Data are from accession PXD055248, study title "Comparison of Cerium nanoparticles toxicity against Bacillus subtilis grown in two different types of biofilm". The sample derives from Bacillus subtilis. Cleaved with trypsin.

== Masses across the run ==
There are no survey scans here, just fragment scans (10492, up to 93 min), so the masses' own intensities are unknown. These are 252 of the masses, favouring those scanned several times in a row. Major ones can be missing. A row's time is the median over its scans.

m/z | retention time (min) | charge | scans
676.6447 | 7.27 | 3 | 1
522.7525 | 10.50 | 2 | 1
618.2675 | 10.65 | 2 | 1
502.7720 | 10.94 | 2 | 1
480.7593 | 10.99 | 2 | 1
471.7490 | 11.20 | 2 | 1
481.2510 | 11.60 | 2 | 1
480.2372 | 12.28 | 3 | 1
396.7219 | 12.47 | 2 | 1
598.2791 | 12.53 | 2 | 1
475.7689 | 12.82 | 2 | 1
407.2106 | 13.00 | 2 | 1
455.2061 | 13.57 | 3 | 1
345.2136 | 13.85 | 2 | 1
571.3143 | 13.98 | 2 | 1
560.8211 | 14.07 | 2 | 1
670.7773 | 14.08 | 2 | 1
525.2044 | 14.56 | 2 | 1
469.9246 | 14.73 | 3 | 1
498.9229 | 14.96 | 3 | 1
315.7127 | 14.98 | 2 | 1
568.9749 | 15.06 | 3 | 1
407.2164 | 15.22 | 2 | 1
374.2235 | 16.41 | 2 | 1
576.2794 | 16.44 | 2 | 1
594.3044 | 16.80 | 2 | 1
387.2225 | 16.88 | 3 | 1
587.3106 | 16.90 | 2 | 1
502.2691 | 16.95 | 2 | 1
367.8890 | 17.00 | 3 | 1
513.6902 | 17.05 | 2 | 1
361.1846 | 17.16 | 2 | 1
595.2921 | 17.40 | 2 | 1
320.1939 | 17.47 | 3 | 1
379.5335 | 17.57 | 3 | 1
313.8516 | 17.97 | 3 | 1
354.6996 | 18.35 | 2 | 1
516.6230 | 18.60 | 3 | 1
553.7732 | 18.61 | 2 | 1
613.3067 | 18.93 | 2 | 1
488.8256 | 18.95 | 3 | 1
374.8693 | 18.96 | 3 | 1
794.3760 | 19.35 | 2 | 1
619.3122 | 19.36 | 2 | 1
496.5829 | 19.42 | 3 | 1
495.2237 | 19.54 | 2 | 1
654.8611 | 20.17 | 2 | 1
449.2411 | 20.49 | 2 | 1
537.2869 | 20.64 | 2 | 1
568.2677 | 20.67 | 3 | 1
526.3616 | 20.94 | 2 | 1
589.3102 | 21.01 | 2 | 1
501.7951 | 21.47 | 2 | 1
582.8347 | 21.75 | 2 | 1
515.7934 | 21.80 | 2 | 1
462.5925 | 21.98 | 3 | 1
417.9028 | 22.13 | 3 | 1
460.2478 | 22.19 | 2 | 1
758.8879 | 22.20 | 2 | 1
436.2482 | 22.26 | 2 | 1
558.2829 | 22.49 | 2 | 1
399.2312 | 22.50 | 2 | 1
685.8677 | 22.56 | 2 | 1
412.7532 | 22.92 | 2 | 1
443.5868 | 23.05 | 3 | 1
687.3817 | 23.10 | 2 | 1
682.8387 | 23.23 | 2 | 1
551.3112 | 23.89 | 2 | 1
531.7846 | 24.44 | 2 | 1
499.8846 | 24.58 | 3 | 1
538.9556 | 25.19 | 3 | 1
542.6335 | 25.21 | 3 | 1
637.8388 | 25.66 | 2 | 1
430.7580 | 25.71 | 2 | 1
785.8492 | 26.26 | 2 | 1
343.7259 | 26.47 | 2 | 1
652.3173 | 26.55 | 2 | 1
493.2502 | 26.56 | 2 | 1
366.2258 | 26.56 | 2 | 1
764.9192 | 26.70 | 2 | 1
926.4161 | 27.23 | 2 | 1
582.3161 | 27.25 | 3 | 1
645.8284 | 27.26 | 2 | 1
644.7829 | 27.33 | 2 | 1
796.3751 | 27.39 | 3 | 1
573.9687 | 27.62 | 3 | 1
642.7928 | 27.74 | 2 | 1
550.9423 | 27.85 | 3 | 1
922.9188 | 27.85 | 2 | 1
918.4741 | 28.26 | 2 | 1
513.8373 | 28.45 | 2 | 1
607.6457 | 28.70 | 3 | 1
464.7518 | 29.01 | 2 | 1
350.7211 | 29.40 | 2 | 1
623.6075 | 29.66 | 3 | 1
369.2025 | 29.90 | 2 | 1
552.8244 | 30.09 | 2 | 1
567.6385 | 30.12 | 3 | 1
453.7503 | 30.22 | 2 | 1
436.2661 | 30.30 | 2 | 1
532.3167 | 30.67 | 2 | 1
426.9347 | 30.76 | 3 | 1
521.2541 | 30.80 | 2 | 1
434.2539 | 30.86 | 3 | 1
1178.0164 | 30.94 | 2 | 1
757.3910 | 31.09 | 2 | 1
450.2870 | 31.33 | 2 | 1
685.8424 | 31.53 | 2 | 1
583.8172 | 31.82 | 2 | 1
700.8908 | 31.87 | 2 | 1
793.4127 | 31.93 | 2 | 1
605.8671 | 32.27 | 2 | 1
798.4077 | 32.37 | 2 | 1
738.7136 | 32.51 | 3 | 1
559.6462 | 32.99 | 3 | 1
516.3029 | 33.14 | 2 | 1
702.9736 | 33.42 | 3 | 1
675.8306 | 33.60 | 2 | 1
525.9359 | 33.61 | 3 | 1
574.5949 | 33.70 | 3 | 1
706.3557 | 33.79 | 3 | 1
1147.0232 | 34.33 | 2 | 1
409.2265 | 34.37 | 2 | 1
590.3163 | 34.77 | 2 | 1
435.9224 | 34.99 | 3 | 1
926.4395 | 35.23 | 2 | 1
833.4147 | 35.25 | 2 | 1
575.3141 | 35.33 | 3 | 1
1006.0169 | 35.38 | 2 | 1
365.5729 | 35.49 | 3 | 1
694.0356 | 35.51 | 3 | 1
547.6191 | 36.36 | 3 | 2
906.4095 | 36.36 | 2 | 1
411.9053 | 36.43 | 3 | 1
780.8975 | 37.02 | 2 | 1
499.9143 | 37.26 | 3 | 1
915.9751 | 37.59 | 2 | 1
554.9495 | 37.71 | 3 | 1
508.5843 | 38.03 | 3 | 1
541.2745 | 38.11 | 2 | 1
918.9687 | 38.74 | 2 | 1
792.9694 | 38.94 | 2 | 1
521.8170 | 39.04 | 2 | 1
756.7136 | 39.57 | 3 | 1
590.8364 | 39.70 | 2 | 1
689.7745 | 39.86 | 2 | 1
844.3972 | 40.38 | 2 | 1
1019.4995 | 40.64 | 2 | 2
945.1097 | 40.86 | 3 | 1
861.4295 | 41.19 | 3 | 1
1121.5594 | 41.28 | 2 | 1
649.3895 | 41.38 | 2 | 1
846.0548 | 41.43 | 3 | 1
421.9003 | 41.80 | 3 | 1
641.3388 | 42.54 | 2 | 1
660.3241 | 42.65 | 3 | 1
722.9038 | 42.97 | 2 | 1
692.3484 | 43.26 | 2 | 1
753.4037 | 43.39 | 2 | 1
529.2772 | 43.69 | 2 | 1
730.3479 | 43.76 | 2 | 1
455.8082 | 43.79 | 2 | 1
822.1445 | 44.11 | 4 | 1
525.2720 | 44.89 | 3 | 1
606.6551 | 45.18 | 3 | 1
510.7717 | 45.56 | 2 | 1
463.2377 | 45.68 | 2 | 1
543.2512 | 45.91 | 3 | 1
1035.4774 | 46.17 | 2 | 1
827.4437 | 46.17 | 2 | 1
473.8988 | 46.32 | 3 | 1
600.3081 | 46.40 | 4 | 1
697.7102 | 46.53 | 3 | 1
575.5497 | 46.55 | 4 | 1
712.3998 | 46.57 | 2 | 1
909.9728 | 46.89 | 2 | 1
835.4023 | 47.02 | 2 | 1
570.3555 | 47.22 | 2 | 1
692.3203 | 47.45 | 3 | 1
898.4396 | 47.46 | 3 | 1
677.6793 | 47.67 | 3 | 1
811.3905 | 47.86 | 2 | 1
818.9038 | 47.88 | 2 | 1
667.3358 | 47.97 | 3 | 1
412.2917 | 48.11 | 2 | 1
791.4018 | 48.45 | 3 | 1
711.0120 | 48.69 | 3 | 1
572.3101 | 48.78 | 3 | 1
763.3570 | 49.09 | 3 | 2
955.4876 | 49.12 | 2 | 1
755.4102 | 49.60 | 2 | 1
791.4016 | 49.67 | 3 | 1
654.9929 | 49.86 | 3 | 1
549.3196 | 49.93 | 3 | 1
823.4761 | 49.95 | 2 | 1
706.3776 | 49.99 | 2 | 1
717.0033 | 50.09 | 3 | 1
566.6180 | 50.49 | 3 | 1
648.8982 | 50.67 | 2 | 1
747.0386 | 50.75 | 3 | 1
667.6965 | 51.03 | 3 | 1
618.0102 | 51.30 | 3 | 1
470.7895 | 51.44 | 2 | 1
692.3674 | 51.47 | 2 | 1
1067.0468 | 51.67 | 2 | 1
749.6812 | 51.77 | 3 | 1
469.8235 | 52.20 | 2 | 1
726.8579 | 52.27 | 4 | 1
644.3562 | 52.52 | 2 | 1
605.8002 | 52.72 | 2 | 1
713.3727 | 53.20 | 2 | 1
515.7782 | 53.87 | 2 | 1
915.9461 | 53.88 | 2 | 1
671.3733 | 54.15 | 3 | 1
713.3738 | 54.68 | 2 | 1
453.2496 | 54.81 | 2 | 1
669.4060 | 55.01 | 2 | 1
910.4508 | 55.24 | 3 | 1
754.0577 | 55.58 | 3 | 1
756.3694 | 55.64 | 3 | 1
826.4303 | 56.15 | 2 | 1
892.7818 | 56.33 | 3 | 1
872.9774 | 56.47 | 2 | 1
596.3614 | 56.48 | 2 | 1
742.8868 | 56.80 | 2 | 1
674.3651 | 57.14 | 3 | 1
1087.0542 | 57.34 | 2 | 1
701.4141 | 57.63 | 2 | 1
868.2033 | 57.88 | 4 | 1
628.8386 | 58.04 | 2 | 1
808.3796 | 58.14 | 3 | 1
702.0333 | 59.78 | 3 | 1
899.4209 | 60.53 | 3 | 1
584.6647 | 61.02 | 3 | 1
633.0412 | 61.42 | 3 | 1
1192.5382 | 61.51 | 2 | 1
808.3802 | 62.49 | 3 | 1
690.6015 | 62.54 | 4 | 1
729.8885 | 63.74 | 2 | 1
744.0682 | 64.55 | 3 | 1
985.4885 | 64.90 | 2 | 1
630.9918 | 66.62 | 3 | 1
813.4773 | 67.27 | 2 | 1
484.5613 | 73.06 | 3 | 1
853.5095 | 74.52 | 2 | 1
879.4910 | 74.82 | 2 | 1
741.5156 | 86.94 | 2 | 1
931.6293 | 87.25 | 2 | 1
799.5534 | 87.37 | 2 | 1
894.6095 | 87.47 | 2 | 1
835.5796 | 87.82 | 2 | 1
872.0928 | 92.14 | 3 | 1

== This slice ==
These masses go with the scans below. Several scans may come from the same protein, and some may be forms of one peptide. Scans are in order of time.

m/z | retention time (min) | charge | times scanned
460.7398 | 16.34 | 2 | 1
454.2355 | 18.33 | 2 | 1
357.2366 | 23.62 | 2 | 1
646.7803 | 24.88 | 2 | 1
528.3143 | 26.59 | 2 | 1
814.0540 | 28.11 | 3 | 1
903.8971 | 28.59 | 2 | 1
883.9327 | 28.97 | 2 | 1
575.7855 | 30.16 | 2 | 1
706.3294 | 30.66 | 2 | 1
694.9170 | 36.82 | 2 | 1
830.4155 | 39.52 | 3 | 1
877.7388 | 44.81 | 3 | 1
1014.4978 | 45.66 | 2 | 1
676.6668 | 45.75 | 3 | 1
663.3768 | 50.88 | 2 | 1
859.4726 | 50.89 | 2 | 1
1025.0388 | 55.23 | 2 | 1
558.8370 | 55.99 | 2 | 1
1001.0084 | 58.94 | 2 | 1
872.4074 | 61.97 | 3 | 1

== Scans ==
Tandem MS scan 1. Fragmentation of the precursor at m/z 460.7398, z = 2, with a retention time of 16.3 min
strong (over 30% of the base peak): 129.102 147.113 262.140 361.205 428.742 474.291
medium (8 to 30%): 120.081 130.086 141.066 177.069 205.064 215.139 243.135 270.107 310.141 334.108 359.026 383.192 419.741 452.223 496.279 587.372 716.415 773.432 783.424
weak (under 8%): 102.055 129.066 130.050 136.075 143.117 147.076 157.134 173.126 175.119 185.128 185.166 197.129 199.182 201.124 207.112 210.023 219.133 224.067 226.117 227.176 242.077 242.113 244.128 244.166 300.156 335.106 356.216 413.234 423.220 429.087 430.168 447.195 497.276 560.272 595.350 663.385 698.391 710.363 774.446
Candidate: M[+15.9949]GEIIVDK 0.99
Marked peaks: 102.06 (imm. E), 129.10 (y1-H2O), 130.09 (y1-NH3), 141.07 (b2-CH4SO), 147.11 (y1), 177.07 (a2), 199.18 (int. II-CO), 205.06 (b2), 215.14 (int. EI-CO), 227.18 (int. II), 243.14 (int. EI), 244.13 (y2-H2O), 262.14 (y2), 270.11 (b3-CH4SO), 300.16 (int. GEI), 334.11 (b3), 356.22 (int. EII), 361.21 (y3), 383.19 (b4-CH4SO), 428.74 (precursor-CH4SO++), 447.20 (b4), 452.22 (precursor-NH3++), 474.29 (y4), 560.27 (b5), 587.37 (y5), 716.42 (y6), 773.43 (y7)

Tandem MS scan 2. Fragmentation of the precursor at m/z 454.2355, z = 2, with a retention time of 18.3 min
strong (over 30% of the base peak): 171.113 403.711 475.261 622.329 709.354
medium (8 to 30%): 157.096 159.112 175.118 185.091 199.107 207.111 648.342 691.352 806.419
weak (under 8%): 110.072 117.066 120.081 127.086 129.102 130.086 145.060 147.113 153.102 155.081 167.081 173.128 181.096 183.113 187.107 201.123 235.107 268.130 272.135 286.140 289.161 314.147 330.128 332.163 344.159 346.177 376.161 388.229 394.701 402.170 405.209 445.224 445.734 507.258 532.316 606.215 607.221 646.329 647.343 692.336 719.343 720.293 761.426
Candidate: TPSFSVNR 0.99
Marked peaks: 120.08 (imm. F), 157.10 (int. PS-CO), 159.11 (int. SV-CO), 167.08 (int. PS-H2O), 171.11 (a2), 175.12 (y1), 181.10 (b2-H2O), 185.09 (int. PS), 187.11 (int. SV), 199.11 (b2), 207.11 (int. SF-CO), 235.11 (int. SF), 268.13 (b3-H2O), 272.14 (y2-NH3), 286.14 (b3), 289.16 (y2), 346.18 (y6-H2O++), 388.23 (y3), 394.70 (y7-H2O++), 403.71 (y7++), 445.22 (precursor-H2O++), 475.26 (y4), 622.33 (y5), 691.35 (y6-H2O), 692.34 (y6-NH3), 709.35 (y6), 806.42 (y7)

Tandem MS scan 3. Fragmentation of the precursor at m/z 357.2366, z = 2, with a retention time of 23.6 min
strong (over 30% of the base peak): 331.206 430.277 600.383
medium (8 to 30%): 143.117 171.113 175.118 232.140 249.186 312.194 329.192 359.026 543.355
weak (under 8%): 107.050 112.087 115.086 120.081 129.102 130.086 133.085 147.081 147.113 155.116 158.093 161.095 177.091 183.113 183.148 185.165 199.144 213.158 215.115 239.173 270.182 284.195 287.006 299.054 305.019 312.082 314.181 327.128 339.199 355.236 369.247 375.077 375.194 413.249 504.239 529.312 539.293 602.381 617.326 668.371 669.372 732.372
Candidate: IGIVVGR 0.99
Marked peaks: 112.09 (imm. R-NH3), 143.12 (a2), 158.09 (y1-NH3), 171.11 (b2), 175.12 (y1), 185.17 (int. IV-CO), 199.14 (int. VV), 213.16 (int. IV), 215.12 (y2-NH3), 232.14 (y2), 270.18 (int. GIV), 284.20 (b3), 314.18 (y3-NH3), 331.21 (y3), 369.25 (int. GIVV), 413.25 (y4-NH3), 430.28 (y4), 543.36 (y5), 600.38 (y6)

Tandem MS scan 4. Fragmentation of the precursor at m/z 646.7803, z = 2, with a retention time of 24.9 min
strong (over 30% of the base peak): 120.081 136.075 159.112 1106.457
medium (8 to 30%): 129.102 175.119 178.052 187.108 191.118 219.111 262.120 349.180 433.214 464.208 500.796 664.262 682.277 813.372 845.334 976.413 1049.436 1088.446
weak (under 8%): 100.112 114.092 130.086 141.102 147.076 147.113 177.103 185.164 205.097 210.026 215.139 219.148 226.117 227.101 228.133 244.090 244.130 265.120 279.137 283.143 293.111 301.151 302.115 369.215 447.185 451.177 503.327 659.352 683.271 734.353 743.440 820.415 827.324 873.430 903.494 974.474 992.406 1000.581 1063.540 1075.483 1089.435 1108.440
Candidate: no peptide assigned

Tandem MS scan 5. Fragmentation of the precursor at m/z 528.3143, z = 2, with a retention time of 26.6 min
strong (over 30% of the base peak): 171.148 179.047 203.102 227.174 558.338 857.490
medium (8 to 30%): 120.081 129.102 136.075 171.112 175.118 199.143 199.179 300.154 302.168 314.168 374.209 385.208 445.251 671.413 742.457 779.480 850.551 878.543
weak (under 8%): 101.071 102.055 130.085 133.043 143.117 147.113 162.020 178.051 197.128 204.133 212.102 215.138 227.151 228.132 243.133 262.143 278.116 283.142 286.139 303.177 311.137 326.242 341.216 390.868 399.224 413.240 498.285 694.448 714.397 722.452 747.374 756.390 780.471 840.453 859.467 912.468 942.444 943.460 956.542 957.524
Candidate: VVDAVINGIR 0.40
Marked peaks: 171.15 (a2), 175.12 (y1), 199.14 (b2), 286.14 (int. VDA), 314.17 (b3), 385.21 (b4), 399.22 (int. DAVI), 671.41 (y6), 742.46 (y7), 840.45 (y8-NH3), 857.49 (y8), 956.54 (y9)

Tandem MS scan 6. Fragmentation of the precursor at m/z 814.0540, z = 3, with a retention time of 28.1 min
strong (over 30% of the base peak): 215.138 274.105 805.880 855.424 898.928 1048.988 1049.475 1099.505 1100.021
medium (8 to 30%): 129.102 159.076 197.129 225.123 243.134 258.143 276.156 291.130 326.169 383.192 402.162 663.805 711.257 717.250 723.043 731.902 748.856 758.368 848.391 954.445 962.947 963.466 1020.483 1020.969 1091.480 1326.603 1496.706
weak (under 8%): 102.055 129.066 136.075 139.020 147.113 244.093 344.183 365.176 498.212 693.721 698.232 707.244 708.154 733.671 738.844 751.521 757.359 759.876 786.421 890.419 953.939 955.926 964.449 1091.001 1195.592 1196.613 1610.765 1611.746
Candidate: EITGDQSVNGITYVDRETGEEK 0.99
Marked peaks: 102.06 (a1), 129.10 (y1-H2O), 136.08 (imm. Y), 147.11 (y1), 159.08 (int. TG), 215.14 (a2), 225.12 (b2-H2O), 243.13 (b2), 244.09 (int. DQ), 258.14 (y2-H2O), 276.16 (y2), 326.17 (b3-H2O), 344.18 (b3), 383.19 (b4-H2O), 402.16 (int. TGDQ), 498.21 (b5-H2O), 663.81 (y11++), 748.86 (y13++), 805.88 (y14++), 855.42 (y15++), 890.42 (y16-NH3++), 898.93 (y16++), 954.45 (y17-NH3++), 962.95 (y17++), 1020.48 (y18++), 1048.99 (y19++), 1091.00 (y20-NH3++), 1099.51 (y20++), 1326.60 (y11), 1496.71 (y13), 1610.77 (y14)

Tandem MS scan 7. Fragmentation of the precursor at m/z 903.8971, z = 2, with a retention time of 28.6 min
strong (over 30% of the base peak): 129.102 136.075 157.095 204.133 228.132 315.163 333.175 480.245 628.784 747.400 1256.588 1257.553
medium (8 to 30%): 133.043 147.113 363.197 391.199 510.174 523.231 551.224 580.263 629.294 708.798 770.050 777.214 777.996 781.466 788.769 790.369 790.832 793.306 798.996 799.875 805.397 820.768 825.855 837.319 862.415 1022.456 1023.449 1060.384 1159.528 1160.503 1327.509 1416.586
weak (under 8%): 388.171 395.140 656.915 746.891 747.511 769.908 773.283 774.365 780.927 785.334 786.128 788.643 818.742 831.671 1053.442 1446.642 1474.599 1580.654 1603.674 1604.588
Candidate: GVAYC[+57.0215]PHC[+57.0215]DGPLFEGK 0.99
Marked peaks: 129.10 (a2), 133.04 (imm. C(cam)), 136.08 (imm. Y), 147.11 (y1), 157.10 (b2), 204.13 (y2), 228.13 (b3), 315.16 (y3-H2O), 333.18 (y3), 363.20 (a4), 391.20 (b4), 480.25 (y4), 510.17 (int. PHC[+57.0215]D), 523.23 (a5), 551.22 (b5), 580.26 (y10++), 628.78 (y11++), 708.80 (y12++), 747.40 (y7), 785.33 (b7), 825.86 (y14++), 862.42 (y8), 1022.46 (y9), 1060.38 (b9), 1159.53 (y10), 1256.59 (y11), 1416.59 (y12), 1474.60 (b13), 1603.67 (b14)

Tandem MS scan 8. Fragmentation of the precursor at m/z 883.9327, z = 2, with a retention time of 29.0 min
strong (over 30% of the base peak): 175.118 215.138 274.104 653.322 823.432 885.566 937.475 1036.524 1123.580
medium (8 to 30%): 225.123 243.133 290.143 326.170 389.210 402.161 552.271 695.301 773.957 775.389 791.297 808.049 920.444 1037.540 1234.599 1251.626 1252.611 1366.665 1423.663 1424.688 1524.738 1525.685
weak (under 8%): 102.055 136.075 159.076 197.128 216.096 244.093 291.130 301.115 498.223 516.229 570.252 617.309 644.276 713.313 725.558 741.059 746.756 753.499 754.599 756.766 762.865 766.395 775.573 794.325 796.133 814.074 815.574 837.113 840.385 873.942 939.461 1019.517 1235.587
Compared with scan 6, this peptide measures about 673.29 Da lighter. Shared peaks include that scan's b2. Moved by the same mass, divided by the ion's charge: scan 6's y11 to 653.32 (y5 here), y13 to 823.43 (y7 here), y14 to 937.48 (y8 here), y20++ to 762.87 (y14++ here).
Candidate: EITGDQSVNGITYVDR 0.99
Marked peaks: 102.06 (a1), 136.08 (imm. Y), 159.08 (int. TG), 175.12 (y1), 215.14 (a2), 216.10 (int. QS), 225.12 (b2-H2O), 243.13 (b2), 244.09 (int. DQ), 274.10 (int. TGD), 290.14 (y2), 301.12 (int. GDQ), 326.17 (b3-H2O), 389.21 (y3), 402.16 (int. TGDQ), 498.22 (b5-H2O), 516.23 (b5), 552.27 (y4), 617.31 (y11-H2O++), 644.28 (b6), 653.32 (y5), 713.31 (b7-H2O), 762.87 (y14++), 766.40 (y6), 823.43 (y7), 920.44 (y8-NH3), 937.48 (y8), 1019.52 (y9-NH3), 1036.52 (y9), 1123.58 (y10), 1234.60 (y11-NH3), 1251.63 (y11), 1366.67 (y12), 1423.66 (y13), 1524.74 (y14)

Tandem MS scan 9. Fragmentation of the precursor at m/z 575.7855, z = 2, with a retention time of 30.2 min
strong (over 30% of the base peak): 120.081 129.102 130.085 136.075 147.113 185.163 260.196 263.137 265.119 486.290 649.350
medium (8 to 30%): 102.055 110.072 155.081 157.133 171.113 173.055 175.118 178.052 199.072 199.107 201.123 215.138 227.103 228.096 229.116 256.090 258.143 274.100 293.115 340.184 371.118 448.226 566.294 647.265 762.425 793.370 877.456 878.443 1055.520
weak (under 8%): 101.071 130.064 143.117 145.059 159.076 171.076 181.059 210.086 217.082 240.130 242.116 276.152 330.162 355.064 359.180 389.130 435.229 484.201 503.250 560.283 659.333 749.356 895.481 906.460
Candidate: DGTDLYPEIK 0.99
Marked peaks: 102.06 (imm. E), 129.10 (y1-H2O), 130.09 (y1-NH3), 136.08 (imm. Y), 145.06 (a2), 147.11 (y1), 159.08 (int. GT), 173.06 (b2), 199.07 (int. TD-H2O), 199.11 (int. PE-CO), 201.12 (int. DL-CO), 217.08 (int. TD), 227.10 (int. PE), 229.12 (int. DL), 256.09 (b3-H2O), 260.20 (y2), 274.10 (b3), 330.16 (int. TDL), 340.18 (int. PEI), 371.12 (b4-H2O), 389.13 (b4), 484.20 (b5-H2O), 486.29 (y4), 503.25 (int. LYPE), 647.27 (b6-H2O), 649.35 (y5), 762.43 (y6), 877.46 (y7)

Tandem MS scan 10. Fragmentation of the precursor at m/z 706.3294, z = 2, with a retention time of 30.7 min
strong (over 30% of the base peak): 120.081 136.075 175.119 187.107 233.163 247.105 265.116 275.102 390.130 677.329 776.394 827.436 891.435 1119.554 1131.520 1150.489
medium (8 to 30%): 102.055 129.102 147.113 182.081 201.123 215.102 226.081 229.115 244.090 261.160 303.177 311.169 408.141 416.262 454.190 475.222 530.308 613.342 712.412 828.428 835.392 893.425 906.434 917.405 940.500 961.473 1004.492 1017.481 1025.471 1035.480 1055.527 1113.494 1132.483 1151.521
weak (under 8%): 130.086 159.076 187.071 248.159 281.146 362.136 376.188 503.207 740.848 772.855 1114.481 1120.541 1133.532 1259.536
Candidate: EYDIDVM[+15.9949]NLQR 0.99
Marked peaks: 102.06 (a1), 136.08 (imm. Y), 175.12 (y1), 265.12 (a2), 275.10 (b2-H2O), 303.18 (y2), 362.14 (int. DVM[+15.9949]), 390.13 (b3-H2O), 408.14 (b3), 416.26 (y3), 475.22 (int. IDVM[+15.9949]), 503.21 (b4-H2O), 530.31 (y4), 613.34 (y5-CH4SO), 677.33 (y5), 712.41 (y6-CH4SO), 776.39 (y6), 827.44 (y7-CH4SO), 891.44 (y7), 1119.55 (y9)

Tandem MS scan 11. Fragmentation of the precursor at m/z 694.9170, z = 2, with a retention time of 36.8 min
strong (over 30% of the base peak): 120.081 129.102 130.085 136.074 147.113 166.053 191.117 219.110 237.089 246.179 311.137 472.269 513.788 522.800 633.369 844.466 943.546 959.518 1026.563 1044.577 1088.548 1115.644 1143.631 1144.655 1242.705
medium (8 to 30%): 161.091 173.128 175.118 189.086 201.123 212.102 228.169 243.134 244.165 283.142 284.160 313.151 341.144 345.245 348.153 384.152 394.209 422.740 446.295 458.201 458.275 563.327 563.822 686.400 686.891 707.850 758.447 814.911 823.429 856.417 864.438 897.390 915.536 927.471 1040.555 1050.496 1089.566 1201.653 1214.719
Candidate: RLYSLPNVTVVK 0.99
Marked peaks: 129.10 (y1-H2O), 130.09 (y1-NH3), 136.07 (imm. Y), 147.11 (y1), 173.13 (int. SL-CO), 201.12 (int. SL), 212.10 (int. PN), 228.17 (y2-H2O), 246.18 (y2), 345.25 (y3), 422.74 (b7++), 446.30 (y4), 472.27 (b8++), 513.79 (b9-H2O++), 522.80 (b9++), 563.33 (b10-H2O++), 563.82 (b10-NH3++), 633.37 (b5), 686.40 (precursor-NH3++), 844.47 (b7), 915.54 (a8), 943.55 (b8), 1026.56 (b9-H2O), 1044.58 (b9), 1115.64 (a10), 1143.63 (b10), 1214.72 (y11-H2O), 1242.71 (b11)

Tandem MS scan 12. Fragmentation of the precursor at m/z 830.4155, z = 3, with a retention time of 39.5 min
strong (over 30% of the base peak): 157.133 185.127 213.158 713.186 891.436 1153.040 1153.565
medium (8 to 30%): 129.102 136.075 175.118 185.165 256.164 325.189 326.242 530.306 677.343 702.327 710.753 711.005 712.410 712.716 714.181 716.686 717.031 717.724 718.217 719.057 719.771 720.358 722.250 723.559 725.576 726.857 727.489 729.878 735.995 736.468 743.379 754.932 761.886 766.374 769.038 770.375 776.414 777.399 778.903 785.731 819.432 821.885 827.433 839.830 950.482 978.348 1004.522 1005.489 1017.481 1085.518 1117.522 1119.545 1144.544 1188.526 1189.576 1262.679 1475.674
Relative to scan 10, the neutral mass is about 1077.58 Da heavier. The peaks in common include scan 10's y1, y4, y5, y7 and y9.
Candidate: LAASLEEHVKEYDIDVM[+15.9949]NLQR 0.99
Marked peaks: 136.08 (imm. Y), 157.13 (a2), 175.12 (y1), 185.13 (b2), 256.16 (b3), 325.19 (b4-H2O), 530.31 (y4), 677.34 (y5), 712.41 (y6-CH4SO), 743.38 (b13++), 769.04 (y19+++), 770.38 (y12++), 776.41 (y6), 827.43 (y7-CH4SO), 891.44 (y7), 950.48 (b9), 1004.52 (y8), 1017.48 (y16++), 1085.52 (b19-NH3++), 1117.52 (y18++), 1119.55 (y9), 1144.54 (y19-NH3++), 1153.04 (y19++)

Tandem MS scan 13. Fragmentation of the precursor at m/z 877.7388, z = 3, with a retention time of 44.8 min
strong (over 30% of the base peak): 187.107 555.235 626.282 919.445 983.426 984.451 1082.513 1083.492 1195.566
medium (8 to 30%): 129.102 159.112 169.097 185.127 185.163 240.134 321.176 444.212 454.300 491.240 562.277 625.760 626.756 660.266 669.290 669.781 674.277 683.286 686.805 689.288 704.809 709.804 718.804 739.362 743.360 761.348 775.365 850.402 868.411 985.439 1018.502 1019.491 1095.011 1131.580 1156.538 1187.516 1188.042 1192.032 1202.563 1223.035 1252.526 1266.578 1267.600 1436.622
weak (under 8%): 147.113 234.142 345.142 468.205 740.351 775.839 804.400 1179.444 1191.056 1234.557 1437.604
Candidate: VSAGEDDTSKDM[+15.9949]LALVDELASM[+15.9949]SSK 0.99
Marked peaks: 129.10 (y1-H2O), 147.11 (y1), 159.11 (a2), 169.10 (b2-H2O), 185.13 (int. LA), 187.11 (b2), 234.14 (y2), 240.13 (b3-H2O), 321.18 (y3), 345.14 (int. SAGE), 444.21 (b5), 468.21 (y4), 555.24 (y5), 562.28 (y6-CH4SO), 626.28 (y6), 626.76 (b12++), 674.28 (b13-H2O++), 683.29 (b13++), 709.80 (b14-H2O++), 718.80 (b14++), 739.36 (y7), 775.37 (b15++), 850.40 (y8-H2O), 868.41 (y8), 983.43 (y9), 1018.50 (y10-CH4SO), 1082.51 (y10), 1131.58 (y11-CH4SO), 1187.52 (y22++), 1191.06 (y23-CH4SO++), 1195.57 (y11), 1223.04 (y23++), 1234.56 (b24-NH3++), 1266.58 (y24++), 1436.62 (b14)

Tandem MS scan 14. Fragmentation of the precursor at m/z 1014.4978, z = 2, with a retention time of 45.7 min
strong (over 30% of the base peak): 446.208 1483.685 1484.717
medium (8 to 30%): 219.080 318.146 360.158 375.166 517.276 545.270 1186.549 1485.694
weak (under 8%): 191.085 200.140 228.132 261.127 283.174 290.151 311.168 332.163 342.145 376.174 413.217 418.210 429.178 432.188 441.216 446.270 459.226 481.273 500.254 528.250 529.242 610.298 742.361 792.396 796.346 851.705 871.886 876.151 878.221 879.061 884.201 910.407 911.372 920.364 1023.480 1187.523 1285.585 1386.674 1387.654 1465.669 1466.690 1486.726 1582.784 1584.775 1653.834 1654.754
Candidate: NIM[+15.9949]AVPTVYLNGESFGSGR 0.99
Marked peaks: 200.14 (a2), 228.13 (b2), 311.17 (b3-CH4SO), 318.15 (int. M[+15.9949]AV), 332.16 (int. IM[+15.9949]A), 375.17 (b3), 418.21 (a4), 429.18 (b4-NH3), 446.21 (b4), 481.27 (b5-CH4SO), 517.28 (a5), 528.25 (b5-NH3), 545.27 (b5), 610.30 (y6), 742.36 (y14++), 796.35 (y8), 910.41 (y9), 1023.48 (y10), 1186.55 (y11), 1386.67 (y13), 1466.69 (y14-NH3), 1582.78 (y15), 1653.83 (y16)

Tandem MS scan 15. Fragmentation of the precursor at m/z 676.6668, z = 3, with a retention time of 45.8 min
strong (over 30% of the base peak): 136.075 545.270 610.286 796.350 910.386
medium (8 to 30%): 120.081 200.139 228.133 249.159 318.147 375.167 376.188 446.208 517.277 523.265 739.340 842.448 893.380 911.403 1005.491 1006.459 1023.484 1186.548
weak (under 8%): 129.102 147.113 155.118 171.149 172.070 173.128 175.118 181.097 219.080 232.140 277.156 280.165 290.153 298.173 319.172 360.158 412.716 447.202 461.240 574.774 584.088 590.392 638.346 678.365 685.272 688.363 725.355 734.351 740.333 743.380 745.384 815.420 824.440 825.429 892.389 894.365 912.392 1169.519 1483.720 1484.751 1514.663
Same neutral mass as scan 14, in a different charge state and at about the same time. Recurring here: scan 14's b2, b3, b4, b5, y6, y8, y10 and y11.
Candidate: NIM[+15.9949]AVPTVYLNGESFGSGR 0.99
Marked peaks: 120.08 (imm. F), 136.08 (imm. Y), 172.07 (int. NG), 175.12 (y1), 200.14 (a2), 219.08 (int. M[+15.9949]A), 228.13 (b2), 232.14 (y2), 249.16 (int. YL-CO), 277.16 (int. YL), 280.17 (int. VPT-H2O), 298.17 (int. VPT), 318.15 (int. M[+15.9949]AV), 319.17 (y3), 375.17 (b3), 376.19 (y4), 446.21 (b4), 461.24 (int. PTVY), 517.28 (a5), 523.27 (y5), 545.27 (b5), 610.29 (y6), 688.36 (int. PTVYLN), 725.36 (b7-H2O), 739.34 (y7), 743.38 (b7), 796.35 (y8), 824.44 (b8-H2O), 825.43 (b8-NH3), 842.45 (b8), 892.39 (y9-H2O), 893.38 (y9-NH3), 910.39 (y9), 1005.49 (b9), 1006.46 (y10-NH3), 1023.48 (y10), 1169.52 (y11-NH3), 1186.55 (y11), 1483.72 (y14)

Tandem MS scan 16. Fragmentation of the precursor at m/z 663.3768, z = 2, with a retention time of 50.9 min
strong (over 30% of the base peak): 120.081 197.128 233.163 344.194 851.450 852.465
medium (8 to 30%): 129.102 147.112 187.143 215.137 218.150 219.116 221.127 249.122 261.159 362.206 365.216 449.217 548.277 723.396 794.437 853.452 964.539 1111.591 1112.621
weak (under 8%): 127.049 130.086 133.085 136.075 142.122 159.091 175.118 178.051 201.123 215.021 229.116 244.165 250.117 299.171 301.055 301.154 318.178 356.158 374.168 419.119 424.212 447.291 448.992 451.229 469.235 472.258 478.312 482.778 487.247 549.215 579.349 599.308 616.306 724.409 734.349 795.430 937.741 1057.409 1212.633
Candidate: ITFIGAGSTIFAK 0.99
Marked peaks: 120.08 (imm. F), 129.10 (y1-H2O), 130.09 (y1-NH3), 147.11 (y1), 187.14 (a2), 197.13 (b2-H2O), 201.12 (y2-NH3), 215.14 (b2), 218.15 (y2), 221.13 (int. TF-CO), 233.16 (int. FI-CO), 249.12 (int. TF), 261.16 (int. FI), 299.17 (int. IGAG), 318.18 (int. FIG), 344.19 (b3-H2O), 362.21 (b3), 365.22 (y3), 478.31 (y4), 482.78 (y10++), 579.35 (y5), 723.40 (y7), 794.44 (y8), 851.45 (y9), 964.54 (y10)

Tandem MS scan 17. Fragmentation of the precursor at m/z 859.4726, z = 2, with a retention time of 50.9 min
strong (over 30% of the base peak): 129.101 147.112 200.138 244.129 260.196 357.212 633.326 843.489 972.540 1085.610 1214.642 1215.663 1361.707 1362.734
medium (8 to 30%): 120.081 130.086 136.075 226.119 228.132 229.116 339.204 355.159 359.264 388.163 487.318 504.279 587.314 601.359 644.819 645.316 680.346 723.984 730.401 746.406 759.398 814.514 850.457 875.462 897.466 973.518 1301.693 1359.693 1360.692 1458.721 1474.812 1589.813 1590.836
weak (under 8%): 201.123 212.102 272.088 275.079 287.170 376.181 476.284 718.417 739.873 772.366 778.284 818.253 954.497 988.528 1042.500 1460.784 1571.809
Candidate: KDLFELELENGAVLK 0.99
Marked peaks: 120.08 (imm. F), 129.10 (y1-H2O), 130.09 (y1-NH3), 147.11 (y1), 201.12 (int. DL-CO), 226.12 (b2-H2O), 228.13 (int. GAV), 229.12 (int. DL), 244.13 (b2), 260.20 (y2), 339.20 (b3-H2O), 357.21 (b3), 359.26 (y3), 476.28 (a4), 487.32 (y5), 504.28 (b4), 601.36 (y6), 633.33 (b5), 644.82 (b11++), 645.32 (b11++ isotope), 680.35 (b12++), 730.40 (y7), 746.41 (b6), 843.49 (y8), 850.46 (precursor-H2O++), 875.46 (b7), 972.54 (y9), 988.53 (b8), 1085.61 (y10), 1214.64 (y11), 1359.69 (b12), 1360.69 (b12 isotope), 1361.71 (y12), 1458.72 (b13), 1474.81 (y13), 1571.81 (b14), 1589.81 (y14)

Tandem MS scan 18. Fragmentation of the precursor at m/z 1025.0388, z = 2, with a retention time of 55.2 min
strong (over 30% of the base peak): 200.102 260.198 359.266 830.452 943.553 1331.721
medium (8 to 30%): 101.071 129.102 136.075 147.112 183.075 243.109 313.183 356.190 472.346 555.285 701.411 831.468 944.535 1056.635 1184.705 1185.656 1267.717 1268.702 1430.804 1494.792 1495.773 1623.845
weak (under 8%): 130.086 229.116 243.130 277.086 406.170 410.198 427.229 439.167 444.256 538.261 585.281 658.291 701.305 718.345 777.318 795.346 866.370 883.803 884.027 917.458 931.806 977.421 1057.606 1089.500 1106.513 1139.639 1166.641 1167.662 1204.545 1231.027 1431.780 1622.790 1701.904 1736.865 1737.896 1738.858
Candidate: AQLNQYM[+15.9949]QLIENDIVLK 0.99
Marked peaks: 101.07 (imm. Q), 129.10 (y1-H2O), 130.09 (y1-NH3), 136.08 (imm. Y), 147.11 (y1), 183.08 (b2-NH3), 200.10 (b2), 229.12 (int. DI), 243.11 (int. NQ), 243.13 (int. IE), 260.20 (y2), 313.18 (b3), 356.19 (int. QLN), 359.27 (y3), 406.17 (int. NQY), 410.20 (b4-NH3), 427.23 (b4), 472.35 (y4), 538.26 (b5-NH3), 555.29 (b5), 701.41 (y6), 718.35 (b6), 830.45 (y7), 943.55 (y8), 1056.64 (y9), 1089.50 (b9-NH3), 1106.51 (b9), 1167.66 (y10-NH3), 1184.71 (y10), 1267.72 (y11-CH4SO), 1331.72 (y11), 1494.79 (y12), 1736.87 (y14)

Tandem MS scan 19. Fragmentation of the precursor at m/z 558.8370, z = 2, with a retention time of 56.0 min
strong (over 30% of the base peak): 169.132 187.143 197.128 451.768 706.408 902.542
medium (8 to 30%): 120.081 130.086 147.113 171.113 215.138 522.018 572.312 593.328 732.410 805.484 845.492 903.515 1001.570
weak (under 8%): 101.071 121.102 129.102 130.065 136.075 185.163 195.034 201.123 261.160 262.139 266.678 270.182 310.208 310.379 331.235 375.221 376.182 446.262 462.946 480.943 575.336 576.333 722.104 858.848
Candidate: TIPVLFDIAK 0.99
Marked peaks: 120.08 (imm. F), 129.10 (y1-H2O), 130.09 (y1-NH3), 147.11 (y1), 187.14 (a2), 197.13 (b2-H2O), 201.12 (y2-NH3), 215.14 (b2), 261.16 (int. LF), 331.24 (y3), 446.26 (y4), 451.77 (y8++), 572.31 (int. PVLFD), 593.33 (y5), 706.41 (y6), 805.48 (y7), 902.54 (y8)

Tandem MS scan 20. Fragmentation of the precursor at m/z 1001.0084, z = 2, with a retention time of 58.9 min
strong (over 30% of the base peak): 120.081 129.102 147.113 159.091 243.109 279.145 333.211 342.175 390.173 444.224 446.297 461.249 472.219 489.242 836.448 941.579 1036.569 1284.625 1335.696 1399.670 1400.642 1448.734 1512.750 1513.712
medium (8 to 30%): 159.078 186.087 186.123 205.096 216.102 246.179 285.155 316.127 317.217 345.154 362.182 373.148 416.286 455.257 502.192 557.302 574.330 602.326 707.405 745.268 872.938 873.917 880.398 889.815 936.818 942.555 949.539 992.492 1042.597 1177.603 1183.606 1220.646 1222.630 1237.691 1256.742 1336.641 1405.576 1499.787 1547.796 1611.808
Candidate: FGGQVLDTM[+15.9949]SIENFISVK 0.99
Marked peaks: 120.08 (imm. F), 129.10 (y1-H2O), 147.11 (y1), 186.09 (int. GQ), 205.10 (b2), 243.11 (int. GGQ), 246.18 (y2), 285.16 (int. GQV), 333.21 (y3), 342.18 (int. GGQV), 362.18 (a4), 373.15 (b4-NH3), 390.17 (b4), 446.30 (y4), 461.25 (a5), 472.22 (b5-NH3), 489.24 (b5), 574.33 (a6), 602.33 (b6), 707.41 (y6), 836.45 (y7), 949.54 (y8), 992.49 (precursor-NH3++), 1036.57 (y9), 1183.61 (y10), 1220.65 (y11-CH4SO), 1284.63 (y11), 1399.67 (y12), 1512.75 (y13), 1611.81 (y14)

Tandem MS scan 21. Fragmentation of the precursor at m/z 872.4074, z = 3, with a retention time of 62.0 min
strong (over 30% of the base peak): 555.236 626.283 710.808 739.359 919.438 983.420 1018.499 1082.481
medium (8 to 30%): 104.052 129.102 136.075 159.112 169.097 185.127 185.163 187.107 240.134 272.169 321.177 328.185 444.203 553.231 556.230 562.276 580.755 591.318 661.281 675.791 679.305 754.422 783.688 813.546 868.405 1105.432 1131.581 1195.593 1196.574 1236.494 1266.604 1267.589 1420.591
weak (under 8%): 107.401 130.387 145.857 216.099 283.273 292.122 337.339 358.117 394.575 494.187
Compared with scan 13, this peptide measures about 15.99 Da lighter. Recurring here: scan 13's b2, b5, y3, y5, y6, y7, y8 and y9. Shifted by that mass, divided by the ion's charge: scan 13's b14++ to 710.81.
Candidate: VSAGEDDTSKDMLALVDELASM[+15.9949]SSK 0.99
Marked peaks: 104.05 (imm. M), 129.10 (y1-H2O), 159.11 (a2), 169.10 (b2-H2O), 185.13 (int. LA), 187.11 (b2), 240.13 (b3-H2O), 321.18 (y3), 328.19 (int. LVD), 444.20 (b5), 553.23 (b11++), 555.24 (y5), 562.28 (y6-CH4SO), 626.28 (y6), 710.81 (b14++), 739.36 (y7), 868.41 (y8), 983.42 (y9), 1018.50 (y10-CH4SO), 1082.48 (y10), 1131.58 (y11-CH4SO), 1195.59 (y11), 1236.49 (b12), 1266.60 (y12), 1420.59 (b14)

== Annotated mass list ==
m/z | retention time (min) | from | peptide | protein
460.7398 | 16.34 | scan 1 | M[+15.9949]GEIIVDK | ahpF
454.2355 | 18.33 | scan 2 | TPSFSVNR | ahpF
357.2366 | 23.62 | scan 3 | IGIVVGR | ribH
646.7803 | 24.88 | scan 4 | unknown | -
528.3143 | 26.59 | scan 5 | VVDAVINGIR (only a guess) | -
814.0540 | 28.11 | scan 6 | EITGDQSVNGITYVDRETGEEK | ahpF
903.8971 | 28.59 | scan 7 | GVAYC[+57.0215]PHC[+57.0215]DGPLFEGK | ahpF
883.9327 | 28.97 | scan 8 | EITGDQSVNGITYVDR | ahpF
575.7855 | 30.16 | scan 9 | DGTDLYPEIK | melA
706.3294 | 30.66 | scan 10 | EYDIDVM[+15.9949]NLQR | ahpF
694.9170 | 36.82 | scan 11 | RLYSLPNVTVVK | ahpF
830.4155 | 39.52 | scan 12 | LAASLEEHVKEYDIDVM[+15.9949]NLQR | ahpF
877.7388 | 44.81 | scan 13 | VSAGEDDTSKDM[+15.9949]LALVDELASM[+15.9949]SSK | ahpF
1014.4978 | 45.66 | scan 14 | NIM[+15.9949]AVPTVYLNGESFGSGR | ahpF
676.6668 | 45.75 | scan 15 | NIM[+15.9949]AVPTVYLNGESFGSGR | ahpF
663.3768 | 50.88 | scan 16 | ITFIGAGSTIFAK | melA
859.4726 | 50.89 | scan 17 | KDLFELELENGAVLK | ahpF
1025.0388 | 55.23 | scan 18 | AQLNQYM[+15.9949]QLIENDIVLK | ahpF
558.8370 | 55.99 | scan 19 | TIPVLFDIAK | melA
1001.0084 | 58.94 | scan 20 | FGGQVLDTM[+15.9949]SIENFISVK | ahpF
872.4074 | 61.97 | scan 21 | VSAGEDDTSKDMLALVDELASM[+15.9949]SSK | ahpF

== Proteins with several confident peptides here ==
- Scans 1, 2, 6, 7, 8, 10, 11, 12, 13, 14, 15, 17, 18, 20 and 21: 13 peptides of NADH dehydrogenase (ahpF, P42974). These scans cover residues 9-50, 61-68, 166-184, 241-258, 265-285, 292-306, 333-348, 391-402, 408-429 and 458-465 of its 509 residues.
- Scans 9, 16 and 19: 3 peptides of Alpha-galactosidase (melA, O34645). These scans cover residues 4-16, 123-132 and 209-218 of its 432 residues.